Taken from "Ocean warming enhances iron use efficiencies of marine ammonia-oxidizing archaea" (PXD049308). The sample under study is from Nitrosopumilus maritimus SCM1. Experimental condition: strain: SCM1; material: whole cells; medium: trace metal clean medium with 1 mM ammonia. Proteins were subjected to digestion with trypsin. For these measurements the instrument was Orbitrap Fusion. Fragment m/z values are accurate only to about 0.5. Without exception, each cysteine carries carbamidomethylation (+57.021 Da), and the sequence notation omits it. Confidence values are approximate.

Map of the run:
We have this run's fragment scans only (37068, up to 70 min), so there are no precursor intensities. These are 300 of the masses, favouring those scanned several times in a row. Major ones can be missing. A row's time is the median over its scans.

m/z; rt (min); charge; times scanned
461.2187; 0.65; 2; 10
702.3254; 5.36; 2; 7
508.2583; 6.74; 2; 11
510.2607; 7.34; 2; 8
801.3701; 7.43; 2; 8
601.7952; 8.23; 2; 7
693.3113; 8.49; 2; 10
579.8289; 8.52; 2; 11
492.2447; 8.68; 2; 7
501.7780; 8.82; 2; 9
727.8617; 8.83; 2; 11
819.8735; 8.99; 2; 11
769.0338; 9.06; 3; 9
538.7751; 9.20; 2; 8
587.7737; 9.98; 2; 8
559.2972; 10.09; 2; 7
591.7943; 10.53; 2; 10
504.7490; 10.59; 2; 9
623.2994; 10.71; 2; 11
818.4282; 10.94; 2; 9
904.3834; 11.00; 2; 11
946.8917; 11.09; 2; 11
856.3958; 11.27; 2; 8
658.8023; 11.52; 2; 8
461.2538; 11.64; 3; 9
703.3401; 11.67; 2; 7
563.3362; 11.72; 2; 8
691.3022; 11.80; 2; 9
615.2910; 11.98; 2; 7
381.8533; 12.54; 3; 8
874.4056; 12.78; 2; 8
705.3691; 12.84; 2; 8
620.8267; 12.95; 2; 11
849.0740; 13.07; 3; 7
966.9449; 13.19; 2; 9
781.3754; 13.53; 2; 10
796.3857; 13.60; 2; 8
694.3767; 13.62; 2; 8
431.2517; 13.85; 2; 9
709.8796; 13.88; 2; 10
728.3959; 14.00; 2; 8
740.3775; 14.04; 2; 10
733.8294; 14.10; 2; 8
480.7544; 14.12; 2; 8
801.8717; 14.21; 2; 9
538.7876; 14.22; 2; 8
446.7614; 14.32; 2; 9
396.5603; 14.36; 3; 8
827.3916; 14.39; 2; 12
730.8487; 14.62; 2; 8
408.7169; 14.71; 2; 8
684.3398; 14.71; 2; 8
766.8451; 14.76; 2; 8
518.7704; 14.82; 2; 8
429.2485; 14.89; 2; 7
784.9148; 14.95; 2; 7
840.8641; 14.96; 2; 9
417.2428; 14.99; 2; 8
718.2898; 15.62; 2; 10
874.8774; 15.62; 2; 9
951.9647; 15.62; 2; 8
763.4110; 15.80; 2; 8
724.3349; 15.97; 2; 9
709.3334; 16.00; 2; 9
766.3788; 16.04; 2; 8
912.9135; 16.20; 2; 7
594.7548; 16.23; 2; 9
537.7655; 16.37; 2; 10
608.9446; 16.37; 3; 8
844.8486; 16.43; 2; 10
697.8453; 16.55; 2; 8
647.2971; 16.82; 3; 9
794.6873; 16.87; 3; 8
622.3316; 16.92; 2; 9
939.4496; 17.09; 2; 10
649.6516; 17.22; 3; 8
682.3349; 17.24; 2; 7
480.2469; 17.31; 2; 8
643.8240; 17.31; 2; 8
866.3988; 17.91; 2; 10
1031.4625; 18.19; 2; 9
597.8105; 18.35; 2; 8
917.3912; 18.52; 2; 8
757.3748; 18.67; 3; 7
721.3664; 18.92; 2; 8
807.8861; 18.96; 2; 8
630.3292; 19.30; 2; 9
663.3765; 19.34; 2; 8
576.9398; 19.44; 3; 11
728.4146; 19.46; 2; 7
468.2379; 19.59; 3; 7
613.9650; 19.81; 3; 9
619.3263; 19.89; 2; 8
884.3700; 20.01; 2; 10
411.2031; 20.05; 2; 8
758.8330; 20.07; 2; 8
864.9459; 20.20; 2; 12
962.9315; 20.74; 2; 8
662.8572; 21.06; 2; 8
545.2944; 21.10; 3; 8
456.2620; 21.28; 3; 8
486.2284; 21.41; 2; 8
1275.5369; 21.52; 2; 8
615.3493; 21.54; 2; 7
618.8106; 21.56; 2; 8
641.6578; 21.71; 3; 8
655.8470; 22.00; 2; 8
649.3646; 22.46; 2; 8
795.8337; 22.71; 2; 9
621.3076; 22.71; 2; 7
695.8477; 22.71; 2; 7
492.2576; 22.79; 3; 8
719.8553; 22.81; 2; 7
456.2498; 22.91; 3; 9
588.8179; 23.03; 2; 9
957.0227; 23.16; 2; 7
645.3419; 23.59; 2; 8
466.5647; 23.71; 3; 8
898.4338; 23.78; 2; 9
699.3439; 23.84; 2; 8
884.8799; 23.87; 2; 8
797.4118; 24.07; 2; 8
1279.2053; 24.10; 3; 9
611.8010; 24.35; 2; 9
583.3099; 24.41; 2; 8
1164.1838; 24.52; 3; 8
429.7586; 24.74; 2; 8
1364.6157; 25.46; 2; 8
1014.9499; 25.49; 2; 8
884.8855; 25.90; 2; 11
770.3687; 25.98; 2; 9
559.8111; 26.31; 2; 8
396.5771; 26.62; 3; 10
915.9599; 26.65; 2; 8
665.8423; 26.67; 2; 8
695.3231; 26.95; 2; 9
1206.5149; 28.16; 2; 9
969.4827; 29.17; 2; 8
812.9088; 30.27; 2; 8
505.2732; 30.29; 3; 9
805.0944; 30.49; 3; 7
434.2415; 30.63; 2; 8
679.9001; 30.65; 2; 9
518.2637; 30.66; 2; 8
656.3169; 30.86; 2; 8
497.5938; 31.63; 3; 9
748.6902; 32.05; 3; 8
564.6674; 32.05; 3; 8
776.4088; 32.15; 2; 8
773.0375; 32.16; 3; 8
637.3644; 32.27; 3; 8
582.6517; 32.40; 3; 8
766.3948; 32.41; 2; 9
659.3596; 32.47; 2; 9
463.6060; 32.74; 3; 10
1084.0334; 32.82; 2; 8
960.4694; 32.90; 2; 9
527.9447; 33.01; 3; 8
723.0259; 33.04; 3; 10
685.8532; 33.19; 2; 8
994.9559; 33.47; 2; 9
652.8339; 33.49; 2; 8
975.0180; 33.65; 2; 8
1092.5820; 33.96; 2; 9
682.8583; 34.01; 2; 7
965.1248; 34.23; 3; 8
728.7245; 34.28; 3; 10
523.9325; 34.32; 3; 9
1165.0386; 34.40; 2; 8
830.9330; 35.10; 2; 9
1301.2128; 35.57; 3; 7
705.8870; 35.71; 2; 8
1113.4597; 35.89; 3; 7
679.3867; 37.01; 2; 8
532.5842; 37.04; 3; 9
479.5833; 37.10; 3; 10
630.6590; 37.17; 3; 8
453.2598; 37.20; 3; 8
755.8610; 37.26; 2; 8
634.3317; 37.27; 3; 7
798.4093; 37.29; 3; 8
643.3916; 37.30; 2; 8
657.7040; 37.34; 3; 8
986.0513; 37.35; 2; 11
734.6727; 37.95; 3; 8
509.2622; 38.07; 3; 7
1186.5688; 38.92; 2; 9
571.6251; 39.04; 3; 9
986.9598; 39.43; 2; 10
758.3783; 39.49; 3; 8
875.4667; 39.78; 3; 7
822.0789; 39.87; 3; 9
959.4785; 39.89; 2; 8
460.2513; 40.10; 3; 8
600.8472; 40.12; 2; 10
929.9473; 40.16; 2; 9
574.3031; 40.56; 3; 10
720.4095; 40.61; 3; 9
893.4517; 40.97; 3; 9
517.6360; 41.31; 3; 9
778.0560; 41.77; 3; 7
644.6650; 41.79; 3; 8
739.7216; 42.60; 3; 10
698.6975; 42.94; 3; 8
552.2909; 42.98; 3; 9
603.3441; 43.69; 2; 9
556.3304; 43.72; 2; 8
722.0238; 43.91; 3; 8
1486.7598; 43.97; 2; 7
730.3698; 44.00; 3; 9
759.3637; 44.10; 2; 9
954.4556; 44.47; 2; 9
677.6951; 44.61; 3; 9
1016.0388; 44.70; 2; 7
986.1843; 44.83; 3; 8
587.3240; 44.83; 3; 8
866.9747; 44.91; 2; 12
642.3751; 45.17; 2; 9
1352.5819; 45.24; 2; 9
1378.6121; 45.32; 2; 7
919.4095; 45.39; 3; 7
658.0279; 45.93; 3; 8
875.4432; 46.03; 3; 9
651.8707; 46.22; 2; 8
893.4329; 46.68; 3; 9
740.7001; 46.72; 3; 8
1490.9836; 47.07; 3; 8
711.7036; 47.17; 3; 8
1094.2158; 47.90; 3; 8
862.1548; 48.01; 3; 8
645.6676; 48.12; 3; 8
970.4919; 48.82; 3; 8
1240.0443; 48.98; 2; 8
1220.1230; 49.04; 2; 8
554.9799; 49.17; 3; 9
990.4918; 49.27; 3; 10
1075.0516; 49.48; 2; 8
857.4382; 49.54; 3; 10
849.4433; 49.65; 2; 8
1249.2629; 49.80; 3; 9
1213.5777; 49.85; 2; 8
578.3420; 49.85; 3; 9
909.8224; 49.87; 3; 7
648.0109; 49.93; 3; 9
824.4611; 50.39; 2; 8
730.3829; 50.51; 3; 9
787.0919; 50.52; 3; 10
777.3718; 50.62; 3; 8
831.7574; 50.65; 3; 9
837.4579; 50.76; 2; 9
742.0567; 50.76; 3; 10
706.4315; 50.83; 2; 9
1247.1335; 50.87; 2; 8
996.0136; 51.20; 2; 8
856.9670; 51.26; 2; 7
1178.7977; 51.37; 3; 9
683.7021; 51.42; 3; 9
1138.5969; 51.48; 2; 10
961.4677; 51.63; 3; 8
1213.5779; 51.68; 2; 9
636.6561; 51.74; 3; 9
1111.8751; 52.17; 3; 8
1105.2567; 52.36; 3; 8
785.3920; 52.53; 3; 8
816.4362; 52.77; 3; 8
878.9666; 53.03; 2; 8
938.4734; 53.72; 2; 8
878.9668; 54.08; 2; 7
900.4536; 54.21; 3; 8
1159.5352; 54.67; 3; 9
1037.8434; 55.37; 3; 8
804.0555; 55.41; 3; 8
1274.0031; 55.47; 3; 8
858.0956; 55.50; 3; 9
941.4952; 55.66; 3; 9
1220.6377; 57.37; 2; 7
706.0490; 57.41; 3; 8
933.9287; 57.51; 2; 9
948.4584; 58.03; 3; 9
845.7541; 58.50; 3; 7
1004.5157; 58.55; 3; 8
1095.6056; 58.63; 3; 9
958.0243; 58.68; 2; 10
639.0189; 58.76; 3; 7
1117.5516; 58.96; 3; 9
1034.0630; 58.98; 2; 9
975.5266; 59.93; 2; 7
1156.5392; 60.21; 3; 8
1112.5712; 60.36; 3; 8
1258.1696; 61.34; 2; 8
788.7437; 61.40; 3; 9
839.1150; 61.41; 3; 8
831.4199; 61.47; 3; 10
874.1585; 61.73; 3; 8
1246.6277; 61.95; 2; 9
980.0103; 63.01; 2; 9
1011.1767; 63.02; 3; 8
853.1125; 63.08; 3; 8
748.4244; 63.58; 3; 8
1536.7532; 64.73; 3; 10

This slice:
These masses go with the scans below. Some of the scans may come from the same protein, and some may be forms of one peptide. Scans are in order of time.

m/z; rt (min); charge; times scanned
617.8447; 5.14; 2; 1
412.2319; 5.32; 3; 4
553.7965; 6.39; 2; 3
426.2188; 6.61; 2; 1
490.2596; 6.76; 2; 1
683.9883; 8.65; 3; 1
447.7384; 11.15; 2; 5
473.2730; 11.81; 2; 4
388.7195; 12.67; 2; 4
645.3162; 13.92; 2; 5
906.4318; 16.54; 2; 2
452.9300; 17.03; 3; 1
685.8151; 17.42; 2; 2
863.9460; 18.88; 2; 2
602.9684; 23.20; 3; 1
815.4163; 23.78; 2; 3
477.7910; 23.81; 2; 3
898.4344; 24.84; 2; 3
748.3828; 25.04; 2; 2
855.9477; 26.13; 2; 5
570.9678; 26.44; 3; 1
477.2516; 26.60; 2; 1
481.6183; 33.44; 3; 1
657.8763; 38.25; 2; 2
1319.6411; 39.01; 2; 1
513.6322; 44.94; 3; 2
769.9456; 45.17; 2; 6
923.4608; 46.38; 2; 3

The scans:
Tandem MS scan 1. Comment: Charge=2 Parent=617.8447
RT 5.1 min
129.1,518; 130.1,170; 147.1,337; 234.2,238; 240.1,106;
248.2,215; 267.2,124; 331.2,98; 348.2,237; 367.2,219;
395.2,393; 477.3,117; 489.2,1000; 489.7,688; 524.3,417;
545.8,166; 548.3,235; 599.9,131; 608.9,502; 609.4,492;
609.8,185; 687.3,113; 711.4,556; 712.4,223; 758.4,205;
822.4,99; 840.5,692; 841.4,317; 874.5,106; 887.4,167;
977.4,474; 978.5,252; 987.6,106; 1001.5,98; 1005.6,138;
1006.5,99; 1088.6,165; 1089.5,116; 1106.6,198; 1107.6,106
Proposed peptide: KTSSAHVYITK
Estimated probability: 99%
Protein: 30S ribosomal protein S9 (Nmar_0425, A9A5C2)
Fragment annotation:
* 147.1 = y_1
* 248.2 = y_2
* 524.3 = y_4
* 1005.6 = y_9
* 1106.6 = y_10
* 711.4 = b_7
* 874.5 = b_8
* 987.6 = b_9
* 1088.6 = b_10
* 129.1 = y_1-H2O
* 608.9 = prec-H2O++
* 712.4 = b_7 iso1
* 1006.5 = y_9 iso1
* 1107.6 = y_10 iso1

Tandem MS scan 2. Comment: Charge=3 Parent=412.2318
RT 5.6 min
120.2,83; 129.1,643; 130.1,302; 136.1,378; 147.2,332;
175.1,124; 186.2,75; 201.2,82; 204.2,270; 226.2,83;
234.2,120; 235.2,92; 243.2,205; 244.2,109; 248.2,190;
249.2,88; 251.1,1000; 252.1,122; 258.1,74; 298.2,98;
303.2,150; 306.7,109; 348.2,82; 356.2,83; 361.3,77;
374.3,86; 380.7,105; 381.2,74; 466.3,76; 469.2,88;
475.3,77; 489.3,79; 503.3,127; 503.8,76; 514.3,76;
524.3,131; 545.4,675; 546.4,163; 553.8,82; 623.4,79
Same neutral mass as scan 1, at another charge and at about the same time. The peaks in common include that scan's y_1, y_2 and y_4.
Proposed peptide: KTSSAHVYITK
Estimated probability: 99%
Protein: 30S ribosomal protein S9 (Nmar_0425, A9A5C2)
Fragment annotation:
* 147.2 = y_1
* 248.2 = y_2
* 361.3 = y_3
* 524.3 = y_4
* 623.4 = y_5
* 380.7 = y_6++
* 503.3 = y_9++
* 553.8 = y_10++
* 475.3 = b_5
* 306.7 = b_6++
* 356.2 = b_7++
* 129.1 = y_1-H2O
* 136.1 = immonium Y

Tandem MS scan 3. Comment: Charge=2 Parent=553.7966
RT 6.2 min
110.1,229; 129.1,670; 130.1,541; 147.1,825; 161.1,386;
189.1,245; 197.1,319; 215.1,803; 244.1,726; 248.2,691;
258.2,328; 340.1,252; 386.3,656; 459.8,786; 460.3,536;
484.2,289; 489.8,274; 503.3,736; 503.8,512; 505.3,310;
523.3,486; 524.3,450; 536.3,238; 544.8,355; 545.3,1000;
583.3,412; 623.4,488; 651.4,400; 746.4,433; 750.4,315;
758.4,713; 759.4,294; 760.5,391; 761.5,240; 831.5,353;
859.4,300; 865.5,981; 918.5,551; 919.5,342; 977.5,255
Relative to scan 2, this peptide measures about 128.09 Da lighter. The peaks in common include scan 2's y_1, y_4, y_5 and y_9++.
Proposed peptide: TSSAHVYITK
Estimated probability: 99%
Protein: 30S ribosomal protein S9 (Nmar_0425, A9A5C2)
Fragment annotation:
* 147.1 = y_1
* 524.3 = y_4
* 623.4 = y_5
* 760.5 = y_6
* 831.5 = y_7
* 918.5 = y_8
* 459.8 = y_8++
* 503.3 = y_9++
* 189.1 = b_2
* 484.2 = b_5
* 583.3 = b_6
* 746.4 = b_7
* 859.4 = b_8
* 129.1 = y_1-H2O
* 258.2 = b_3-H2O
* 161.1 = a_2
* 248.2 = y_2 or a_3
* 544.8 = prec-H2O++
* 110.1 = immonium H
* 761.5 = y_6 iso1
* 919.5 = y_8 iso1

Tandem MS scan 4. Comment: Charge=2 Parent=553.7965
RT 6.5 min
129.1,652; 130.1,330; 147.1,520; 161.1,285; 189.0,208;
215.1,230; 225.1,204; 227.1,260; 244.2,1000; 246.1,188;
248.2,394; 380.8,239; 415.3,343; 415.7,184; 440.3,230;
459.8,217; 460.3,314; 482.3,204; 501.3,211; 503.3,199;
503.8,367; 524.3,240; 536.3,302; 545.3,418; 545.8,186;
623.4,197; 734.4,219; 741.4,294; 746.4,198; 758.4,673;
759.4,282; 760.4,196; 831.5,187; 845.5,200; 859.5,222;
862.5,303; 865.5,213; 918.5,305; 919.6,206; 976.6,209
Same precursor as scan 3 and at about the same time. Recurring here: that scan's y_1, y_4, y_5, y_6, y_7, y_8, y_8++ and y_9++.
Proposed peptide: TSSAHVYITK
Estimated probability: 99%
Protein: 30S ribosomal protein S9 (Nmar_0425, A9A5C2)
Fragment annotation:
* 147.1 = y_1
* 524.3 = y_4
* 623.4 = y_5
* 760.4 = y_6
* 380.8 = y_6++
* 831.5 = y_7
* 918.5 = y_8
* 459.8 = y_8++
* 503.3 = y_9++
* 189.0 = b_2
* 746.4 = b_7
* 859.5 = b_8
* 129.1 = y_1-H2O
* 161.1 = a_2
* 248.2 = y_2 or a_3
* 919.6 = y_8 iso1

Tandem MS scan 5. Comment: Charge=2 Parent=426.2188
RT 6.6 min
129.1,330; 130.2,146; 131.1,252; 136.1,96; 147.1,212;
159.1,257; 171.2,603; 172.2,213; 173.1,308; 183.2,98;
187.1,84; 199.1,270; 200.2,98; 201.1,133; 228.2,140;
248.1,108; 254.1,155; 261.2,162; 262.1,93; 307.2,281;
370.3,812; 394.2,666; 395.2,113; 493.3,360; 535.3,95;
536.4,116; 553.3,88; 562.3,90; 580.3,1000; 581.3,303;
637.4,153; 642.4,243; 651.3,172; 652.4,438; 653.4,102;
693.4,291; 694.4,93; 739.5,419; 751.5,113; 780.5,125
Proposed peptide: ASLSVSCK
Estimated probability: 99%
Protein: Large ribosomal subunit protein uL1 (rpl1, A9A579)
Fragment annotation:
* 147.1 = y_1
* 307.2 = y_2
* 394.2 = y_3
* 493.3 = y_4
* 580.3 = y_5
* 693.4 = y_6
* 780.5 = y_7
* 159.1 = b_2
* 129.1 = y_1-H2O
* 562.3 = y_5-H2O
* 254.1 = b_3-H2O
* 131.1 = a_2
* 395.2 = y_3 iso1
* 581.3 = y_5 iso1
* 694.4 = y_6 iso1

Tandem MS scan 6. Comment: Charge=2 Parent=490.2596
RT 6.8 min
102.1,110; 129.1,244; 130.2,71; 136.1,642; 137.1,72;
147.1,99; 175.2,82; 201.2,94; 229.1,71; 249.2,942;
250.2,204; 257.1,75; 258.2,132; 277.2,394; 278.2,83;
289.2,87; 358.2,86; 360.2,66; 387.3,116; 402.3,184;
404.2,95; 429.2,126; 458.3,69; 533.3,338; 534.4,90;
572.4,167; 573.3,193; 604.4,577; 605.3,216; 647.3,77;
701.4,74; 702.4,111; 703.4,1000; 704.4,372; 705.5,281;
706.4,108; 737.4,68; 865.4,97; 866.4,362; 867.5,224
Proposed peptide: IYVAEQEK
Estimated probability: 99%
Protein: RiboL-PSP-HEPN domain-containing protein (Nmar_0887, A9A272)
Fragment annotation:
* 147.1 = y_1
* 404.2 = y_3
* 533.3 = y_4
* 604.4 = y_5
* 703.4 = y_6
* 866.4 = y_7
* 277.2 = b_2
* 129.1 = y_1-H2O
* 387.3 = y_3-NH3
* 358.2 = b_3-H2O
* 429.2 = b_4-H2O
* 249.2 = a_2
* 258.2 = y_2-H2O or y_4-H2O++
* 136.1 = immonium Y
* 534.4 = y_4 iso1
* 605.3 = y_5 iso1
* 867.5 = y_7 iso1

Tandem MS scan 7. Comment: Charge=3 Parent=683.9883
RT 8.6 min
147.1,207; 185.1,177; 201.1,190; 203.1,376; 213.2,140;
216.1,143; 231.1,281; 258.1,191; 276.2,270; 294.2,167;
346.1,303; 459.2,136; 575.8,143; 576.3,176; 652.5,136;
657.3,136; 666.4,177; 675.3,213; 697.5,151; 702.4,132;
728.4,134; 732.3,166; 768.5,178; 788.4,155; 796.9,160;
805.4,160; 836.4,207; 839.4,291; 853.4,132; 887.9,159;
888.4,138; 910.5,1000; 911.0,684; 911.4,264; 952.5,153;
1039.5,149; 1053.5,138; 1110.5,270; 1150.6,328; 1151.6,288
Proposed peptide: TEDIQEESKNEIKDDEK
Estimated probability: 90%
Protein: Uncharacterized protein (Nmar_1189, A9A5T0)
Fragment annotation:
* 147.1 = y_1
* 276.2 = y_2
* 732.3 = y_12++
* 910.5 = y_15++
* 231.1 = b_2
* 346.1 = b_3
* 459.2 = b_4
* 652.5 = b_11++
* 887.9 = b_15++
* 952.5 = b_16++
* 258.1 = y_2-H2O
* 213.2 = b_2-H2O
* 203.1 = a_2

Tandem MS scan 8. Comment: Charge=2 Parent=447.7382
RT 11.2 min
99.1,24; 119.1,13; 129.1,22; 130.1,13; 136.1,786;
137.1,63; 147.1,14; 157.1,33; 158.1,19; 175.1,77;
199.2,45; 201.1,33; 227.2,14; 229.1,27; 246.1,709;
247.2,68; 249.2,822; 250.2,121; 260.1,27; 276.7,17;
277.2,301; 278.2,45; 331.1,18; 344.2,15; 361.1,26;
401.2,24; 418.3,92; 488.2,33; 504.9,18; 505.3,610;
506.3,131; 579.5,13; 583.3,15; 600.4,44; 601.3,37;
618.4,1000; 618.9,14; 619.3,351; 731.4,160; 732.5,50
Proposed peptide: YLISGDAR
Estimated probability: 99%
Protein: 30S ribosomal protein S9 (Nmar_0425, A9A5C2)
Fragment annotation:
* 175.1 = y_1
* 246.1 = y_2
* 361.1 = y_3
* 418.3 = y_4
* 505.3 = y_5
* 618.4 = y_6
* 731.4 = y_7
* 277.2 = b_2
* 157.1 = y_1-H2O
* 229.1 = y_2-NH3
* 401.2 = y_4-NH3
* 488.2 = y_5-NH3
* 600.4 = y_6-H2O
* 260.1 = b_2-NH3
* 249.2 = a_2
* 506.3 = y_5 iso1
* 732.5 = y_7 iso1

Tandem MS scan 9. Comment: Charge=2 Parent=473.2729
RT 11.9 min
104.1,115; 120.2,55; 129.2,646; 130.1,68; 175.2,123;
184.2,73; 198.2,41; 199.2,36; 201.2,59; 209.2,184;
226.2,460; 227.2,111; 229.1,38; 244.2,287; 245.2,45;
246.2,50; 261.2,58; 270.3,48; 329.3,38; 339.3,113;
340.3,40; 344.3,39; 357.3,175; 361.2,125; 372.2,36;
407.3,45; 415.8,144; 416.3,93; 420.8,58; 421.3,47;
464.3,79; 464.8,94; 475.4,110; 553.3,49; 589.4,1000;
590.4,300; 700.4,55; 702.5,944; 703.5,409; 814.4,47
Proposed peptide: DKIDISVR
Estimated probability: 99%
Protein: 30S ribosomal protein S9 (Nmar_0425, A9A5C2)
Fragment annotation:
* 175.2 = y_1
* 361.2 = y_3
* 589.4 = y_5
* 702.5 = y_6
* 415.8 = y_7++
* 244.2 = b_2
* 357.3 = b_3
* 344.3 = y_3-NH3
* 226.2 = b_2-H2O
* 339.3 = b_3-H2O
* 329.3 = a_3
* 464.3 = prec-H2O++
* 590.4 = y_5 iso1
* 703.5 = y_6 iso1

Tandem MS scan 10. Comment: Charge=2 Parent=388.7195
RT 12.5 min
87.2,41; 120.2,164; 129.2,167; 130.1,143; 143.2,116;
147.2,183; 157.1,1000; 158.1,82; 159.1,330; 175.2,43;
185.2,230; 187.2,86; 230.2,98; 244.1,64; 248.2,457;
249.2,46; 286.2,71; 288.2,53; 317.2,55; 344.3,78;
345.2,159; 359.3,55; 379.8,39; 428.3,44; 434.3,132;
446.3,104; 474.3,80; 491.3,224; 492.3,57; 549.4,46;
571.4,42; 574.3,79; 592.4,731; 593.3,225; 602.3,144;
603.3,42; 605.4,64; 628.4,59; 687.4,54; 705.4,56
Proposed peptide: ALTGWTK
Estimated probability: 99%
Protein: 30S ribosomal protein S9 (Nmar_0425, A9A5C2)
Fragment annotation:
* 147.2 = y_1
* 248.2 = y_2
* 434.3 = y_3
* 491.3 = y_4
* 592.4 = y_5
* 705.4 = y_6
* 185.2 = b_2
* 286.2 = b_3
* 129.2 = y_1-H2O
* 230.2 = y_2-H2O
* 474.3 = y_4-NH3
* 574.3 = y_5-H2O
* 687.4 = y_6-H2O
* 157.1 = a_2
* 379.8 = prec-H2O++
* 159.1 = immonium W
* 492.3 = y_4 iso1
* 593.3 = y_5 iso1

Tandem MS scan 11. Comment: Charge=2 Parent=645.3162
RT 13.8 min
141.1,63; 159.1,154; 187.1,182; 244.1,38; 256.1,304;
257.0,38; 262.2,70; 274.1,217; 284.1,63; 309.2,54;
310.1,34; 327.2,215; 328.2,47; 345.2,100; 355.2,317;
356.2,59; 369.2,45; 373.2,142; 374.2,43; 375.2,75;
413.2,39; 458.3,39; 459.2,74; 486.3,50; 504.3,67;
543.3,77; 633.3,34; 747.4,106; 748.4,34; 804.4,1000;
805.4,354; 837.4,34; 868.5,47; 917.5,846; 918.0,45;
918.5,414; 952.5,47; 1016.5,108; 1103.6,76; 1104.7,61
Proposed peptide: ADSVIGNEELDK
Estimated probability: 99%
Protein: Large ribosomal subunit protein uL1 (rpl1, A9A579)
Fragment annotation:
* 262.2 = y_2
* 375.2 = y_3
* 504.3 = y_4
* 633.3 = y_5
* 747.4 = y_6
* 804.4 = y_7
* 917.5 = y_8
* 459.2 = y_8++
* 1016.5 = y_9
* 1103.6 = y_10
* 187.1 = b_2
* 274.1 = b_3
* 373.2 = b_4
* 543.3 = b_6
* 244.1 = y_2-H2O
* 256.1 = b_3-H2O
* 355.2 = b_4-H2O
* 159.1 = a_2
* 345.2 = a_4
* 458.3 = a_5
* 748.4 = y_6 iso1
* 805.4 = y_7 iso1
* 1104.7 = y_10 iso1

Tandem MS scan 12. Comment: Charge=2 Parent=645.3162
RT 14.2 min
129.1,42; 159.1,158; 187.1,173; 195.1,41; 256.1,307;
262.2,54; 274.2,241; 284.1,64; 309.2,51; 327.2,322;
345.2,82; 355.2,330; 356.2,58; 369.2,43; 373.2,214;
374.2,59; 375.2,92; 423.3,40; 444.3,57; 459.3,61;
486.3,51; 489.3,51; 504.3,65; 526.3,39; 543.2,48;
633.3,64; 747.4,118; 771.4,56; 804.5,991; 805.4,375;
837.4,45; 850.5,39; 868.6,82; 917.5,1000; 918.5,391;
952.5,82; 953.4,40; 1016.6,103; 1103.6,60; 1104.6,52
Same precursor as scan 11 and at about the same time. Shared peaks include that scan's y_4, y_5, y_6, y_7, y_8, y_8++, y_9 and y_10.
Proposed peptide: ADSVIGNEELDK
Estimated probability: 99%
Protein: Large ribosomal subunit protein uL1 (rpl1, A9A579)
Fragment annotation:
* 262.2 = y_2
* 375.2 = y_3
* 504.3 = y_4
* 633.3 = y_5
* 747.4 = y_6
* 804.5 = y_7
* 917.5 = y_8
* 459.3 = y_8++
* 1016.6 = y_9
* 1103.6 = y_10
* 187.1 = b_2
* 274.2 = b_3
* 373.2 = b_4
* 543.2 = b_6
* 129.1 = y_1-H2O
* 256.1 = b_3-H2O
* 355.2 = b_4-H2O
* 526.3 = b_6-NH3
* 159.1 = a_2
* 345.2 = a_4
* 805.4 = y_7 iso1
* 918.5 = y_8 iso1
* 1104.6 = y_10 iso1

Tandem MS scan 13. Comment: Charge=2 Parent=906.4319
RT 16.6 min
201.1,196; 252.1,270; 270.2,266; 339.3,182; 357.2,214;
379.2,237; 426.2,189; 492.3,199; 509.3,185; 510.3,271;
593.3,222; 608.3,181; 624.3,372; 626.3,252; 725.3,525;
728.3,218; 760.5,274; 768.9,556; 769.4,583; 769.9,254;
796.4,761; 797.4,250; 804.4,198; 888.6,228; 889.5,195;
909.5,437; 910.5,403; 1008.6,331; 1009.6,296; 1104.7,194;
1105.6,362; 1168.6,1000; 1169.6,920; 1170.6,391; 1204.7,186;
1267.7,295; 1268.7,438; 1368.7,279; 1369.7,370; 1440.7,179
Proposed peptide: TSSPATVCVIATGDM[Oxidation]GTK
Estimated probability: 99%
Protein: Large ribosomal subunit protein uL1 (rpl1, A9A579)
Fragment annotation:
* 624.3 = y_6
* 725.3 = y_7
* 796.4 = y_8
* 909.5 = y_9
* 1008.6 = y_10
* 1168.6 = y_11
* 1267.7 = y_12
* 1368.7 = y_13
* 768.9 = y_15++
* 804.4 = b_8
* 426.2 = b_5-H2O
* 626.3 = b_7-H2O
* 797.4 = y_8 iso1
* 1169.6 = y_11 iso1

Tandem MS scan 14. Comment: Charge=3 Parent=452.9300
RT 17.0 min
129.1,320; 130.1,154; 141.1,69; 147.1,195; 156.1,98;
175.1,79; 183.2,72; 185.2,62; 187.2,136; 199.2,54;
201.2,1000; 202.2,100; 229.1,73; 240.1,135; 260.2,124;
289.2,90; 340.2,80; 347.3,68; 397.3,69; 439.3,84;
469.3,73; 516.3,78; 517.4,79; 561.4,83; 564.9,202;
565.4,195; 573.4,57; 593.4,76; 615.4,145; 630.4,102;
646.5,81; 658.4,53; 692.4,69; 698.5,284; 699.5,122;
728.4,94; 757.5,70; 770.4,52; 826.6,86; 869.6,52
Proposed peptide: DISSQKPEIVLK
Estimated probability: 90%
Protein: Sulfatase (Nmar_0154, A9A1T1)
Fragment annotation:
* 147.1 = y_1
* 260.2 = y_2
* 698.5 = y_6
* 826.6 = y_7
* 564.9 = y_10++
* 229.1 = b_2
* 129.1 = y_1-H2O
* 201.2 = a_2
* 699.5 = y_6 iso1

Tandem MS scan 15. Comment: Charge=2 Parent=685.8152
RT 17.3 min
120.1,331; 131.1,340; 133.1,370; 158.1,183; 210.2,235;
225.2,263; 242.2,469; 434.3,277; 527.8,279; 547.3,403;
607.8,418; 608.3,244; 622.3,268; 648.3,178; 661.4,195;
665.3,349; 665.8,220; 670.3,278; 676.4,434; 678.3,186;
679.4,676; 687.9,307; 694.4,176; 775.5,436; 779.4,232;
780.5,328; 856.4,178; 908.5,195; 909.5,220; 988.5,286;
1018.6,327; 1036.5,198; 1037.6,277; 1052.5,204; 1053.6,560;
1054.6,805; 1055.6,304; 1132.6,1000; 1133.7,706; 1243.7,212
Proposed peptide: GTCPTCSTAIFR
Estimated probability: 90%
Protein: DUF5679 domain-containing protein (Nmar_0733, A9A4E0)
Fragment annotation:
* 694.4 = y_6
* 1052.5 = y_9
* 158.1 = y_1-NH3
* 648.3 = y_11-H2O++
* 131.1 = a_2
* 120.1 = immonium F

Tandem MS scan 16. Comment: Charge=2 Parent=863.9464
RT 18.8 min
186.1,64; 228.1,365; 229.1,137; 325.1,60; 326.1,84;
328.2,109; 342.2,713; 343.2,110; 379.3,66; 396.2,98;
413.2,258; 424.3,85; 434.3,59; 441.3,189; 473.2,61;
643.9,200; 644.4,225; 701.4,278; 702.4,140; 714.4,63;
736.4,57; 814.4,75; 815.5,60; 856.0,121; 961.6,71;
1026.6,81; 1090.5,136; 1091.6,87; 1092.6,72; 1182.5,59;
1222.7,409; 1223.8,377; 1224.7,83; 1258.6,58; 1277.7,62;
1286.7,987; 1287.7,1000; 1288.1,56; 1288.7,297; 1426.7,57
Proposed peptide: INNVPVEM[Oxidation]IPQETAR
Estimated probability: 99%
Protein: 30S ribosomal protein S9 (Nmar_0425, A9A5C2)
Fragment annotation:
* 701.4 = y_6
* 814.4 = y_7
* 961.6 = y_8
* 1090.5 = y_9
* 1286.7 = y_11
* 643.9 = y_11++
* 228.1 = b_2
* 342.2 = b_3
* 441.3 = b_4
* 1026.6 = b_9
* 325.1 = b_3-NH3
* 424.3 = b_4-NH3
* 413.2 = a_4
* 702.4 = y_6 iso1
* 1091.6 = y_9 iso1
* 1287.7 = y_11 iso1

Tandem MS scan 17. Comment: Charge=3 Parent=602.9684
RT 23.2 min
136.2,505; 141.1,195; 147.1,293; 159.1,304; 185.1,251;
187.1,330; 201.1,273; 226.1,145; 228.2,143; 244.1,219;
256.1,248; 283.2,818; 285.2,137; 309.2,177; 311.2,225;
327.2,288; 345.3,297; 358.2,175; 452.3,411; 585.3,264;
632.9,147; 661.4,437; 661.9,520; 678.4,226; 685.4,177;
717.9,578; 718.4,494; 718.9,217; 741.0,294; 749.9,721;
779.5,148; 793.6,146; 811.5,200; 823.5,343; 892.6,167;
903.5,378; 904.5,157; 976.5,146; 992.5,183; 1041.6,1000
Compared with scan 11, the neutral mass is about 517.27 Da heavier. Shared peaks include scan 11's b_2. Shifted by that mass, divided by the ion's charge: that scan's y_2 to 779.5 (y_7 here), y_3 to 892.6 (y_8 here), y_8++ to 717.9 (y_13++ here).
Proposed peptide: ADSVIGNEELDKFGANK
Estimated probability: 90%
Protein: Large ribosomal subunit protein uL1 (rpl1, A9A579)
Fragment annotation:
* 147.1 = y_1
* 779.5 = y_7
* 892.6 = y_8
* 632.9 = y_11++
* 661.4 = y_12++
* 717.9 = y_13++
* 187.1 = b_2
* 256.1 = b_3-H2O
* 159.1 = a_2
* 345.3 = a_4

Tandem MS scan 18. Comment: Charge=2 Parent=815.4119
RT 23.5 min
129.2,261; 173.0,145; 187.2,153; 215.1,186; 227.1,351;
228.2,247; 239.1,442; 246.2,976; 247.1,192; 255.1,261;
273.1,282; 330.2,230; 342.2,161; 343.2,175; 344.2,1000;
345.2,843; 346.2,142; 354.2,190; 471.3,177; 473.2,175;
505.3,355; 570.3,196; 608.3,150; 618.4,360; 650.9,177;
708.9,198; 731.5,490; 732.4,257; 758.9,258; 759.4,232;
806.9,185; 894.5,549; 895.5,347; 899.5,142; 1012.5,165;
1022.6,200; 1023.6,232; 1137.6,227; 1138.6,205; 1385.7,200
Compared with scan 8, the neutral mass is about 735.35 Da heavier. The peaks in common include that scan's y_2, y_5, y_6 and y_7. Moved by the same mass: scan 8's b_2 to 1012.5 (b_8 here).
Proposed peptide: ITDYDKYLISGDAR
Estimated probability: 99%
Protein: 30S ribosomal protein S9 (Nmar_0425, A9A5C2)
Fragment annotation:
* 246.2 = y_2
* 505.3 = y_5
* 618.4 = y_6
* 731.5 = y_7
* 894.5 = y_8
* 1022.6 = y_9
* 1137.6 = y_10
* 650.9 = y_11++
* 758.9 = y_13++
* 215.1 = b_2
* 330.2 = b_3
* 608.3 = b_5
* 899.5 = b_7
* 1012.5 = b_8
* 343.2 = y_3-H2O
* 344.2 = y_3-NH3
* 187.2 = a_2
* 732.4 = y_7 iso1
* 895.5 = y_8 iso1
* 1138.6 = y_10 iso1

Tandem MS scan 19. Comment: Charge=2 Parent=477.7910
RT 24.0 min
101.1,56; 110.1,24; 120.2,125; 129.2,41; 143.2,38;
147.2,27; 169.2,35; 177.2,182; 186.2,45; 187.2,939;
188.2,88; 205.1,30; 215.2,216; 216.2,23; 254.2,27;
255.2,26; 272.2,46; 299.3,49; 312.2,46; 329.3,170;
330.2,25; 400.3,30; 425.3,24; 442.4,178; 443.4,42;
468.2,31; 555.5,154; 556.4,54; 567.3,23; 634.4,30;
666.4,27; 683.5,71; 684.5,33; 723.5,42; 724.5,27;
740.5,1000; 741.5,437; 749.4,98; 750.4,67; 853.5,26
Proposed peptide: TLGQLLGPR
Estimated probability: 99%
Protein: Large ribosomal subunit protein uL1 (rpl1, A9A579)
Fragment annotation:
* 329.3 = y_3
* 442.4 = y_4
* 555.5 = y_5
* 740.5 = y_7
* 853.5 = y_8
* 215.2 = b_2
* 400.3 = b_4
* 312.2 = y_3-NH3
* 425.3 = y_4-NH3
* 723.5 = y_7-NH3
* 187.2 = a_2
* 443.4 = y_4 iso1
* 556.4 = y_5 iso1
* 741.5 = y_7 iso1

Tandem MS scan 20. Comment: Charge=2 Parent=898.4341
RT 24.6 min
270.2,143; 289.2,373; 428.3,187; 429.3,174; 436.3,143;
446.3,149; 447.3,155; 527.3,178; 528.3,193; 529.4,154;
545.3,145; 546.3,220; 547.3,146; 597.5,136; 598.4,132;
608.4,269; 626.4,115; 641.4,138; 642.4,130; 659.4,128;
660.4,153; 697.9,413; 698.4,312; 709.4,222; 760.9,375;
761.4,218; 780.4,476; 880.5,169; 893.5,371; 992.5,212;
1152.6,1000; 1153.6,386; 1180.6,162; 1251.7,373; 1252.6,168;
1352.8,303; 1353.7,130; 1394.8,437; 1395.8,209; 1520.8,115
Relative to scan 13, this peptide measures about 16.00 Da lighter. Shifted by that mass: that scan's y_6 to 608.4, y_7 to 709.4, y_8 to 780.4, y_9 to 893.5, y_10 to 992.5.
Proposed peptide: TSSPATVCVIATGDMGTK
Estimated probability: 99%
Protein: Large ribosomal subunit protein uL1 (rpl1, A9A579)
Fragment annotation:
* 436.3 = y_4
* 608.4 = y_6
* 709.4 = y_7
* 780.4 = y_8
* 893.5 = y_9
* 447.3 = y_9++
* 992.5 = y_10
* 1152.6 = y_11
* 1251.7 = y_12
* 1352.8 = y_13
* 1520.8 = y_15
* 760.9 = y_15++
* 545.3 = b_6
* 527.3 = b_6-H2O
* 528.3 = b_6-NH3
* 626.4 = b_7-H2O
* 1153.6 = y_11 iso1
* 1252.6 = y_12 iso1
* 1353.7 = y_13 iso1

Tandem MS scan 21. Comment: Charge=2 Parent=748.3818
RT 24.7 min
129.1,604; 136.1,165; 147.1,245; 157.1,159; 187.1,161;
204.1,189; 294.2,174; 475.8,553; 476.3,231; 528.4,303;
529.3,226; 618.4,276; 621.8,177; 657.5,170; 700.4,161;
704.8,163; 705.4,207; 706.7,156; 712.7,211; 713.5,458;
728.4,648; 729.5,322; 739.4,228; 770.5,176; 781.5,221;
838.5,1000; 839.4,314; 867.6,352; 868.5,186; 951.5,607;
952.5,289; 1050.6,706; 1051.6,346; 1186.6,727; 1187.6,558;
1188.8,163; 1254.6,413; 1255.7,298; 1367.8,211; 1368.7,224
Proposed peptide: KIEELDLSEYEK
Estimated probability: 90%
Protein: Sulfatase (Nmar_0154, A9A1T1)
Fragment annotation:
* 147.1 = y_1
* 1254.6 = y_10
* 1367.8 = y_11
* 728.4 = b_6
* 129.1 = y_1-H2O
* 700.4 = a_6
* 739.4 = prec-H2O++
* 136.1 = immonium Y
* 729.5 = b_6 iso1
* 1255.7 = y_10 iso1
* 1368.7 = y_11 iso1

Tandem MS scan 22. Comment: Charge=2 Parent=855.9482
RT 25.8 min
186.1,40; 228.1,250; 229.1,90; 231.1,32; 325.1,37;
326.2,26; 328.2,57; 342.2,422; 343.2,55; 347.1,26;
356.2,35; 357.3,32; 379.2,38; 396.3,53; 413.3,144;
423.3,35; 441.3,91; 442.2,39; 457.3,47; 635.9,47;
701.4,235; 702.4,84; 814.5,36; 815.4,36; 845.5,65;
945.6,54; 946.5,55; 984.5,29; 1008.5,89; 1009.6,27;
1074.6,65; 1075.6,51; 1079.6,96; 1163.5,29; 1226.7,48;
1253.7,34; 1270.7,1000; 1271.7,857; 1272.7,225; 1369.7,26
Compared with scan 16, the neutral mass is about 16.00 Da lighter. The peaks in common include scan 16's b_2, b_3, b_4, y_6 and y_7. Shifted by that mass, divided by the ion's charge: that scan's y_8 to 945.6, y_9 to 1074.6, y_11 to 1270.7, y_11++ to 635.9.
Proposed peptide: INNVPVEMIPQETAR
Estimated probability: 99%
Protein: 30S ribosomal protein S9 (Nmar_0425, A9A5C2)
Fragment annotation:
* 347.1 = y_3
* 701.4 = y_6
* 814.5 = y_7
* 945.6 = y_8
* 1074.6 = y_9
* 1270.7 = y_11
* 635.9 = y_11++
* 1369.7 = y_12
* 228.1 = b_2
* 342.2 = b_3
* 441.3 = b_4
* 1253.7 = y_11-NH3
* 325.1 = b_3-NH3
* 423.3 = b_4-H2O
* 413.3 = a_4
* 1079.6 = a_10
* 702.4 = y_6 iso1
* 1075.6 = y_9 iso1
* 1271.7 = y_11 iso1

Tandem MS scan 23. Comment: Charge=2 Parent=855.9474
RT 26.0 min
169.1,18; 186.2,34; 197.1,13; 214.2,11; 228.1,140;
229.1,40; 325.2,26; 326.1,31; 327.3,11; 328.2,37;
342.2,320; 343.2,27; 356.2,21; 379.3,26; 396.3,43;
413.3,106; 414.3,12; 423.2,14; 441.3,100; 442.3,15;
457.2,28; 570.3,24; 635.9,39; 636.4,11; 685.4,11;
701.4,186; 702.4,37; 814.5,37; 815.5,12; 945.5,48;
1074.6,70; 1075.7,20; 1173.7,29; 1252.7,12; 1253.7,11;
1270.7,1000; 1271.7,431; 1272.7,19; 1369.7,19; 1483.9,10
Same precursor as scan 22 and at about the same time. The peaks in common include that scan's b_3, b_4, y_6, y_7, y_8, y_9, y_11 and y_11++.
Proposed peptide: INNVPVEMIPQETAR
Estimated probability: 99%
Protein: 30S ribosomal protein S9 (Nmar_0425, A9A5C2)
Fragment annotation:
* 701.4 = y_6
* 814.5 = y_7
* 945.5 = y_8
* 1074.6 = y_9
* 1173.7 = y_10
* 1270.7 = y_11
* 635.9 = y_11++
* 228.1 = b_2
* 342.2 = b_3
* 441.3 = b_4
* 1252.7 = y_11-H2O
* 325.2 = b_3-NH3
* 413.3 = a_4
* 442.3 = b_4 iso1
* 702.4 = y_6 iso1
* 815.5 = y_7 iso1
* 1075.7 = y_9 iso1
* 1271.7 = y_11 iso1

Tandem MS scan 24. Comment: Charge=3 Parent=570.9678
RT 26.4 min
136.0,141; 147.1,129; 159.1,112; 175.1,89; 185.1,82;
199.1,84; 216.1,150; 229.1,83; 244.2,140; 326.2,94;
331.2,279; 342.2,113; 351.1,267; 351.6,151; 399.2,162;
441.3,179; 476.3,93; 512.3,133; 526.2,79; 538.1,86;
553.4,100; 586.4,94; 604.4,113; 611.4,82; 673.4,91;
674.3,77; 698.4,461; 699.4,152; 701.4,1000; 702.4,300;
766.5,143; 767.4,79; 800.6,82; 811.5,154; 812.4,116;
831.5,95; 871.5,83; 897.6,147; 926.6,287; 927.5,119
Same neutral mass as scan 22, in a different charge state. Shared peaks include scan 22's b_3, b_4 and y_6.
Proposed peptide: INNVPVEMIPQETAR
Estimated probability: 99%
Protein: 30S ribosomal protein S9 (Nmar_0425, A9A5C2)
Fragment annotation:
* 175.1 = y_1
* 476.3 = y_4
* 604.4 = y_5
* 701.4 = y_6
* 538.1 = y_9++
* 342.2 = b_3
* 441.3 = b_4
* 766.5 = b_7
* 897.6 = b_8
* 586.4 = y_5-H2O
* 702.4 = y_6 iso1
* 767.4 = b_7 iso1

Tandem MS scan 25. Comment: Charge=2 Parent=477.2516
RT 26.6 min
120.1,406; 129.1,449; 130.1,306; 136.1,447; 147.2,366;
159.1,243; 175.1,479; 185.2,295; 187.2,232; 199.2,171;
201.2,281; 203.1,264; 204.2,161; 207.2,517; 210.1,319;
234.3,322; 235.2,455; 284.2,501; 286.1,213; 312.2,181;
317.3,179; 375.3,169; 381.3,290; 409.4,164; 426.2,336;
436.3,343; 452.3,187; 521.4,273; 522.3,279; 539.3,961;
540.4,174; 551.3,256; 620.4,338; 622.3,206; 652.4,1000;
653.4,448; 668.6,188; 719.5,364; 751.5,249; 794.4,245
Proposed peptide: DSVLSAFSK
Estimated probability: 99%
Protein: RiboL-PSP-HEPN domain-containing protein (Nmar_0887, A9A272)
Fragment annotation:
* 147.2 = y_1
* 234.3 = y_2
* 381.3 = y_3
* 452.3 = y_4
* 539.3 = y_5
* 652.4 = y_6
* 751.5 = y_7
* 203.1 = b_2
* 129.1 = y_1-H2O
* 521.4 = y_5-H2O
* 522.3 = y_5-NH3
* 185.2 = b_2-H2O
* 284.2 = b_3-H2O
* 175.1 = a_2
* 120.1 = immonium F
* 540.4 = y_5 iso1
* 653.4 = y_6 iso1

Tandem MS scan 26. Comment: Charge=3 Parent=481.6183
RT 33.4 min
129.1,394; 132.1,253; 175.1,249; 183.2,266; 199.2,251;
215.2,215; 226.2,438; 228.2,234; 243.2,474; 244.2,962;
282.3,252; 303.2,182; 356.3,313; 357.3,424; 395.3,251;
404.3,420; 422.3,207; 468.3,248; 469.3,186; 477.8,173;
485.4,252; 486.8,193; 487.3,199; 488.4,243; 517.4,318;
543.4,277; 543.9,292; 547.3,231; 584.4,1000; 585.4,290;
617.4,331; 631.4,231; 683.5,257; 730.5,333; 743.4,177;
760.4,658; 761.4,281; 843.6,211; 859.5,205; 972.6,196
Proposed peptide: KGFALNEVVQLPK
Estimated probability: 99%
Protein: Large ribosomal subunit protein uL1 (rpl1, A9A579)
Fragment annotation:
* 244.2 = y_2
* 357.3 = y_3
* 485.4 = y_4
* 243.2 = y_4++
* 584.4 = y_5
* 683.5 = y_6
* 404.3 = b_4
* 517.4 = b_5
* 631.4 = b_6
* 760.4 = b_7
* 859.5 = b_8
* 543.9 = b_10++
* 129.1 = y_1-H2O
* 226.2 = y_2-H2O
* 468.3 = y_4-NH3
* 743.4 = b_7-NH3
* 585.4 = y_5 iso1
* 761.4 = b_7 iso1

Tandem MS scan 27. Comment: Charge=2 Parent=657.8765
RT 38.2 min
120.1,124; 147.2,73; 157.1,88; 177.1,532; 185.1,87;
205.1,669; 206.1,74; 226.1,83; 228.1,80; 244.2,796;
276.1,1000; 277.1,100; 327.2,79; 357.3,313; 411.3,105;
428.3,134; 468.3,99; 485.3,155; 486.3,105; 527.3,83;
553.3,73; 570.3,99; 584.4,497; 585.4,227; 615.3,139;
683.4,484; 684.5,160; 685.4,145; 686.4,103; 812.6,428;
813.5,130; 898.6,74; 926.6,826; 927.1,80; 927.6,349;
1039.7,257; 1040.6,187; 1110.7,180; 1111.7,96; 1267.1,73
Relative to scan 26, this peptide measures about 128.09 Da lighter. Recurring here: scan 26's y_2, y_3, y_4, y_5 and y_6. Moved by the same mass: that scan's b_4 to 276.1 (b_3 here).
Proposed peptide: GFALNEVVQLPK
Estimated probability: 99%
Protein: Large ribosomal subunit protein uL1 (rpl1, A9A579)
Fragment annotation:
* 147.2 = y_1
* 244.2 = y_2
* 357.3 = y_3
* 485.3 = y_4
* 584.4 = y_5
* 683.4 = y_6
* 812.6 = y_7
* 926.6 = y_8
* 1039.7 = y_9
* 1110.7 = y_10
* 205.1 = b_2
* 276.1 = b_3
* 226.1 = y_2-H2O
* 468.3 = y_4-NH3
* 615.3 = b_6-NH3
* 177.1 = a_2
* 120.1 = immonium F
* 585.4 = y_5 iso1
* 684.5 = y_6 iso1
* 813.5 = y_7 iso1
* 1040.6 = y_9 iso1
* 1111.7 = y_10 iso1

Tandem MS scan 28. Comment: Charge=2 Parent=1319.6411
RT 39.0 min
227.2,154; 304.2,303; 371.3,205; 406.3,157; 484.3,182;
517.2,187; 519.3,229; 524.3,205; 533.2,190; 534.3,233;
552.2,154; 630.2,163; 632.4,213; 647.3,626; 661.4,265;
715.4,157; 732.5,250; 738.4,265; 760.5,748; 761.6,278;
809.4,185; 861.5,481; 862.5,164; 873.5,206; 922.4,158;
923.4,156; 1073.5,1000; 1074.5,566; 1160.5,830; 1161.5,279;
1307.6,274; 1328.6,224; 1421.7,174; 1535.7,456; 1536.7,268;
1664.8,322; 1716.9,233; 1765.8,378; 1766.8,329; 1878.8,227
Proposed peptide: ILQEYLITENNFSPDSLQNDER
Estimated probability: 99%
Protein: Sulfatase (Nmar_0154, A9A1T1)
Fragment annotation:
* 304.2 = y_2
* 533.2 = y_4
* 661.4 = y_5
* 861.5 = y_7
* 1073.5 = y_9
* 1160.5 = y_10
* 1307.6 = y_11
* 1421.7 = y_12
* 1535.7 = y_13
* 1664.8 = y_14
* 1765.8 = y_15
* 1878.8 = y_16
* 227.2 = b_2
* 484.3 = b_4
* 647.3 = b_5
* 760.5 = b_6
* 873.5 = b_7
* 630.2 = b_5-NH3
* 732.5 = a_6
* 761.6 = b_6 iso1
* 862.5 = y_7 iso1
* 1074.5 = y_9 iso1
* 1161.5 = y_10 iso1
* 1536.7 = y_13 iso1
* 1766.8 = y_15 iso1

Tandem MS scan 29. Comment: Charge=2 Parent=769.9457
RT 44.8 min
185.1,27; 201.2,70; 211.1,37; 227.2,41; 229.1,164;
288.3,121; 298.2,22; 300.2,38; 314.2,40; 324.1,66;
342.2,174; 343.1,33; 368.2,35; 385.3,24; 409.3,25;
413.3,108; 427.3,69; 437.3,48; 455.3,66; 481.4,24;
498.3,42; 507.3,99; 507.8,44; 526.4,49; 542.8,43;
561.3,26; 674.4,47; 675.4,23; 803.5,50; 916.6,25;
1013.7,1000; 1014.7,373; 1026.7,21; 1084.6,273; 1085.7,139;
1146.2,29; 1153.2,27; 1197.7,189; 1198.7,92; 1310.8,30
Proposed peptide: EVILAPLEITGDLR
Estimated probability: 99%
Protein: 30S ribosomal protein S9 (Nmar_0425, A9A5C2)
Fragment annotation:
* 288.3 = y_2
* 561.3 = y_5
* 674.4 = y_6
* 803.5 = y_7
* 916.6 = y_8
* 1013.7 = y_9
* 507.3 = y_9++
* 1084.6 = y_10
* 542.8 = y_10++
* 1197.7 = y_11
* 1310.8 = y_12
* 229.1 = b_2
* 342.2 = b_3
* 455.3 = b_4
* 526.4 = b_5
* 385.3 = y_3-H2O
* 211.1 = b_2-H2O
* 324.1 = b_3-H2O
* 437.3 = b_4-H2O
* 201.2 = a_2
* 314.2 = a_3
* 427.3 = a_4
* 675.4 = y_6 iso1
* 1014.7 = y_9 iso1
* 1085.7 = y_10 iso1
* 1198.7 = y_11 iso1

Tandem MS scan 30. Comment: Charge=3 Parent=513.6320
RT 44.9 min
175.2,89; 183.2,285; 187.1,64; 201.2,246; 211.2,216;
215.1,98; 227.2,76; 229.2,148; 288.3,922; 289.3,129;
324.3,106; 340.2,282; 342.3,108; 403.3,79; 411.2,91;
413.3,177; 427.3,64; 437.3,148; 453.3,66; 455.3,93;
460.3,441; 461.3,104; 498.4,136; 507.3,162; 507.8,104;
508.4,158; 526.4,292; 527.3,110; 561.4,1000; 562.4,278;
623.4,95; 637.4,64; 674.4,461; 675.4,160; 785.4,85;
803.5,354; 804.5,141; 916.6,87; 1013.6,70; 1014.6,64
Same neutral mass as scan 29, at another charge and at about the same time. The peaks in common include that scan's b_5, y_2, y_5, y_6, y_7, y_8, y_9 and y_9++.
Proposed peptide: EVILAPLEITGDLR
Estimated probability: 99%
Protein: 30S ribosomal protein S9 (Nmar_0425, A9A5C2)
Fragment annotation:
* 175.2 = y_1
* 288.3 = y_2
* 403.3 = y_3
* 460.3 = y_4
* 561.4 = y_5
* 674.4 = y_6
* 803.5 = y_7
* 916.6 = y_8
* 1013.6 = y_9
* 507.3 = y_9++
* 229.2 = b_2
* 342.3 = b_3
* 455.3 = b_4
* 526.4 = b_5
* 623.4 = b_6
* 785.4 = y_7-H2O
* 211.2 = b_2-H2O
* 324.3 = b_3-H2O
* 437.3 = b_4-H2O
* 201.2 = a_2
* 427.3 = a_4
* 498.4 = a_5 or y_9-H2O++
* 461.3 = y_4 iso1
* 527.3 = b_5 iso1
* 562.4 = y_5 iso1
* 675.4 = y_6 iso1
* 804.5 = y_7 iso1

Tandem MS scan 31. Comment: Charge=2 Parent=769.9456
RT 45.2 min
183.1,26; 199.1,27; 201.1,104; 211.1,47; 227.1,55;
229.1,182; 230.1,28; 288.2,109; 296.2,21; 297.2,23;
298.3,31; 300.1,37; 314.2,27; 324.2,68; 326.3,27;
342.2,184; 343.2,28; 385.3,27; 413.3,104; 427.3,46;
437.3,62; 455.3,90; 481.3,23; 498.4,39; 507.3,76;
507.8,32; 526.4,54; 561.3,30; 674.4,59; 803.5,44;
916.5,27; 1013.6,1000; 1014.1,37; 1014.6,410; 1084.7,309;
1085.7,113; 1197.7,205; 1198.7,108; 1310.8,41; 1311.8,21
The same precursor as scan 29 and at about the same time. Recurring here: that scan's y_6, y_7, y_8, y_9, y_9++, y_10, y_11 and y_12.
Proposed peptide: EVILAPLEITGDLR
Estimated probability: 99%
Protein: 30S ribosomal protein S9 (Nmar_0425, A9A5C2)
Fragment annotation:
* 288.2 = y_2
* 561.3 = y_5
* 674.4 = y_6
* 803.5 = y_7
* 916.5 = y_8
* 1013.6 = y_9
* 507.3 = y_9++
* 1084.7 = y_10
* 1197.7 = y_11
* 1310.8 = y_12
* 229.1 = b_2
* 342.2 = b_3
* 455.3 = b_4
* 526.4 = b_5
* 385.3 = y_3-H2O
* 211.1 = b_2-H2O
* 324.2 = b_3-H2O
* 437.3 = b_4-H2O
* 201.1 = a_2
* 314.2 = a_3
* 427.3 = a_4
* 498.4 = a_5
* 1085.7 = y_10 iso1
* 1198.7 = y_11 iso1
* 1311.8 = y_12 iso1

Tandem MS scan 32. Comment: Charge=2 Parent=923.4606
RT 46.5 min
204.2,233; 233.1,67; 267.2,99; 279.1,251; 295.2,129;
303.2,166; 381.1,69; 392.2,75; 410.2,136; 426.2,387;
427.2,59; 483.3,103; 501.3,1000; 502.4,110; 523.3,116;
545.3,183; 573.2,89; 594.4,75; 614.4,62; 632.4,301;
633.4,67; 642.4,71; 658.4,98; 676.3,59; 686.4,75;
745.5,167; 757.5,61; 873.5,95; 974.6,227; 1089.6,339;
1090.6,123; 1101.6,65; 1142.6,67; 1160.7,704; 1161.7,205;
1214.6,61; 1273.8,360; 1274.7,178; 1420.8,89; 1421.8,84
Proposed peptide: YDFFLADTQIMPTVGK
Estimated probability: 99%
Protein: Large ribosomal subunit protein uL1 (rpl1, A9A579)
Fragment annotation:
* 204.2 = y_2
* 303.2 = y_3
* 501.3 = y_5
* 632.4 = y_6
* 745.5 = y_7
* 873.5 = y_8
* 974.6 = y_9
* 1089.6 = y_10
* 1160.7 = y_11
* 1273.8 = y_12
* 1420.8 = y_13
* 279.1 = b_2
* 426.2 = b_3
* 573.2 = b_4
* 686.4 = b_5
* 757.5 = b_6
* 1101.6 = b_9
* 1214.6 = b_10
* 483.3 = y_5-H2O
* 614.4 = y_6-H2O
* 1142.6 = y_11-H2O
* 658.4 = a_5
* 545.3 = a_4 or y_10++
* 427.2 = b_3 iso1
* 502.4 = y_5 iso1
* 633.4 = y_6 iso1
* 1090.6 = y_10 iso1
* 1161.7 = y_11 iso1
* 1274.7 = y_12 iso1
* 1421.8 = y_13 iso1

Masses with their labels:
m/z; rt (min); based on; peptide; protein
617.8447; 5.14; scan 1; KTSSAHVYITK; 30S ribosomal protein S9 (A9A5C2)
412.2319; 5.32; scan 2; KTSSAHVYITK; 30S ribosomal protein S9 (A9A5C2)
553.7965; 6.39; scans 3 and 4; TSSAHVYITK; 30S ribosomal protein S9 (A9A5C2)
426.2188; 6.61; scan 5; ASLSVSCK; rpl1
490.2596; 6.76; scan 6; IYVAEQEK; RiboL-PSP-HEPN domain-containing protein (A9A272)
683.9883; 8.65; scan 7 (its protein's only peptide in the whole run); TEDIQEESKNEIKDDEK; Uncharacterized protein (A9A5T0) (rests on one peptide)
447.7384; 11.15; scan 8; YLISGDAR; 30S ribosomal protein S9 (A9A5C2)
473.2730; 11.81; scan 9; DKIDISVR; 30S ribosomal protein S9 (A9A5C2)
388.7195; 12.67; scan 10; ALTGWTK; 30S ribosomal protein S9 (A9A5C2)
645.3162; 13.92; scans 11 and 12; ADSVIGNEELDK; rpl1
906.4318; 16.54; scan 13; TSSPATVCVIATGDM[Oxidation]GTK; rpl1
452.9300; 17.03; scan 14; DISSQKPEIVLK; Sulfatase (A9A1T1)
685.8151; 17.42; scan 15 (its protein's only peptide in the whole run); GTCPTCSTAIFR; DUF5679 domain-containing protein (A9A4E0) (rests on one peptide)
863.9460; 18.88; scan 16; INNVPVEM[Oxidation]IPQETAR; 30S ribosomal protein S9 (A9A5C2)
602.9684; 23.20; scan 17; ADSVIGNEELDKFGANK; rpl1
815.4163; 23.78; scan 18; ITDYDKYLISGDAR; 30S ribosomal protein S9 (A9A5C2)
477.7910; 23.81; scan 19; TLGQLLGPR; rpl1
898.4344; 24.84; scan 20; TSSPATVCVIATGDMGTK; rpl1
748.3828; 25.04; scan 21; KIEELDLSEYEK; Sulfatase (A9A1T1)
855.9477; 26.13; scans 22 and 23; INNVPVEMIPQETAR; 30S ribosomal protein S9 (A9A5C2)
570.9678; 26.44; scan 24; INNVPVEMIPQETAR; 30S ribosomal protein S9 (A9A5C2)
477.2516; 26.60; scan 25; DSVLSAFSK; RiboL-PSP-HEPN domain-containing protein (A9A272)
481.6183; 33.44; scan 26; KGFALNEVVQLPK; rpl1
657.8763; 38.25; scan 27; GFALNEVVQLPK; rpl1
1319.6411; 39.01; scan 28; ILQEYLITENNFSPDSLQNDER; Sulfatase (A9A1T1)
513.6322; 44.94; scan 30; EVILAPLEITGDLR; 30S ribosomal protein S9 (A9A5C2)
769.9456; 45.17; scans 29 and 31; EVILAPLEITGDLR; 30S ribosomal protein S9 (A9A5C2)
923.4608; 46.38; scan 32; YDFFLADTQIMPTVGK; rpl1

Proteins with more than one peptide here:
- Scans 1, 2, 3, 4, 8, 9, 10, 16, 18, 22, 23, 24, 29, 30 and 31: 8 peptides of 30S ribosomal protein S9 (Nmar_0425, A9A5C2). These scans cover residues 14-24, 31-67, 87-93 and 115-128 of its 149 residues.
- Scans 5, 11, 12, 13, 17, 19, 20, 26, 27 and 32: 8 peptides of Large ribosomal subunit protein uL1 (rpl1, A9A579). These scans cover residues 40-70, 76-92, 102-126 and 156-163 of its 220 residues.
- Scans 6 and 25: 2 peptides of RiboL-PSP-HEPN domain-containing protein (Nmar_0887, A9A272). These scans cover residues 53-61 and 168-175 of its 184 residues.
- Scans 14, 21 and 28: 3 peptides of Sulfatase (Nmar_0154, A9A1T1). These scans cover residues 264-275, 405-416 and 420-441 of its 454 residues.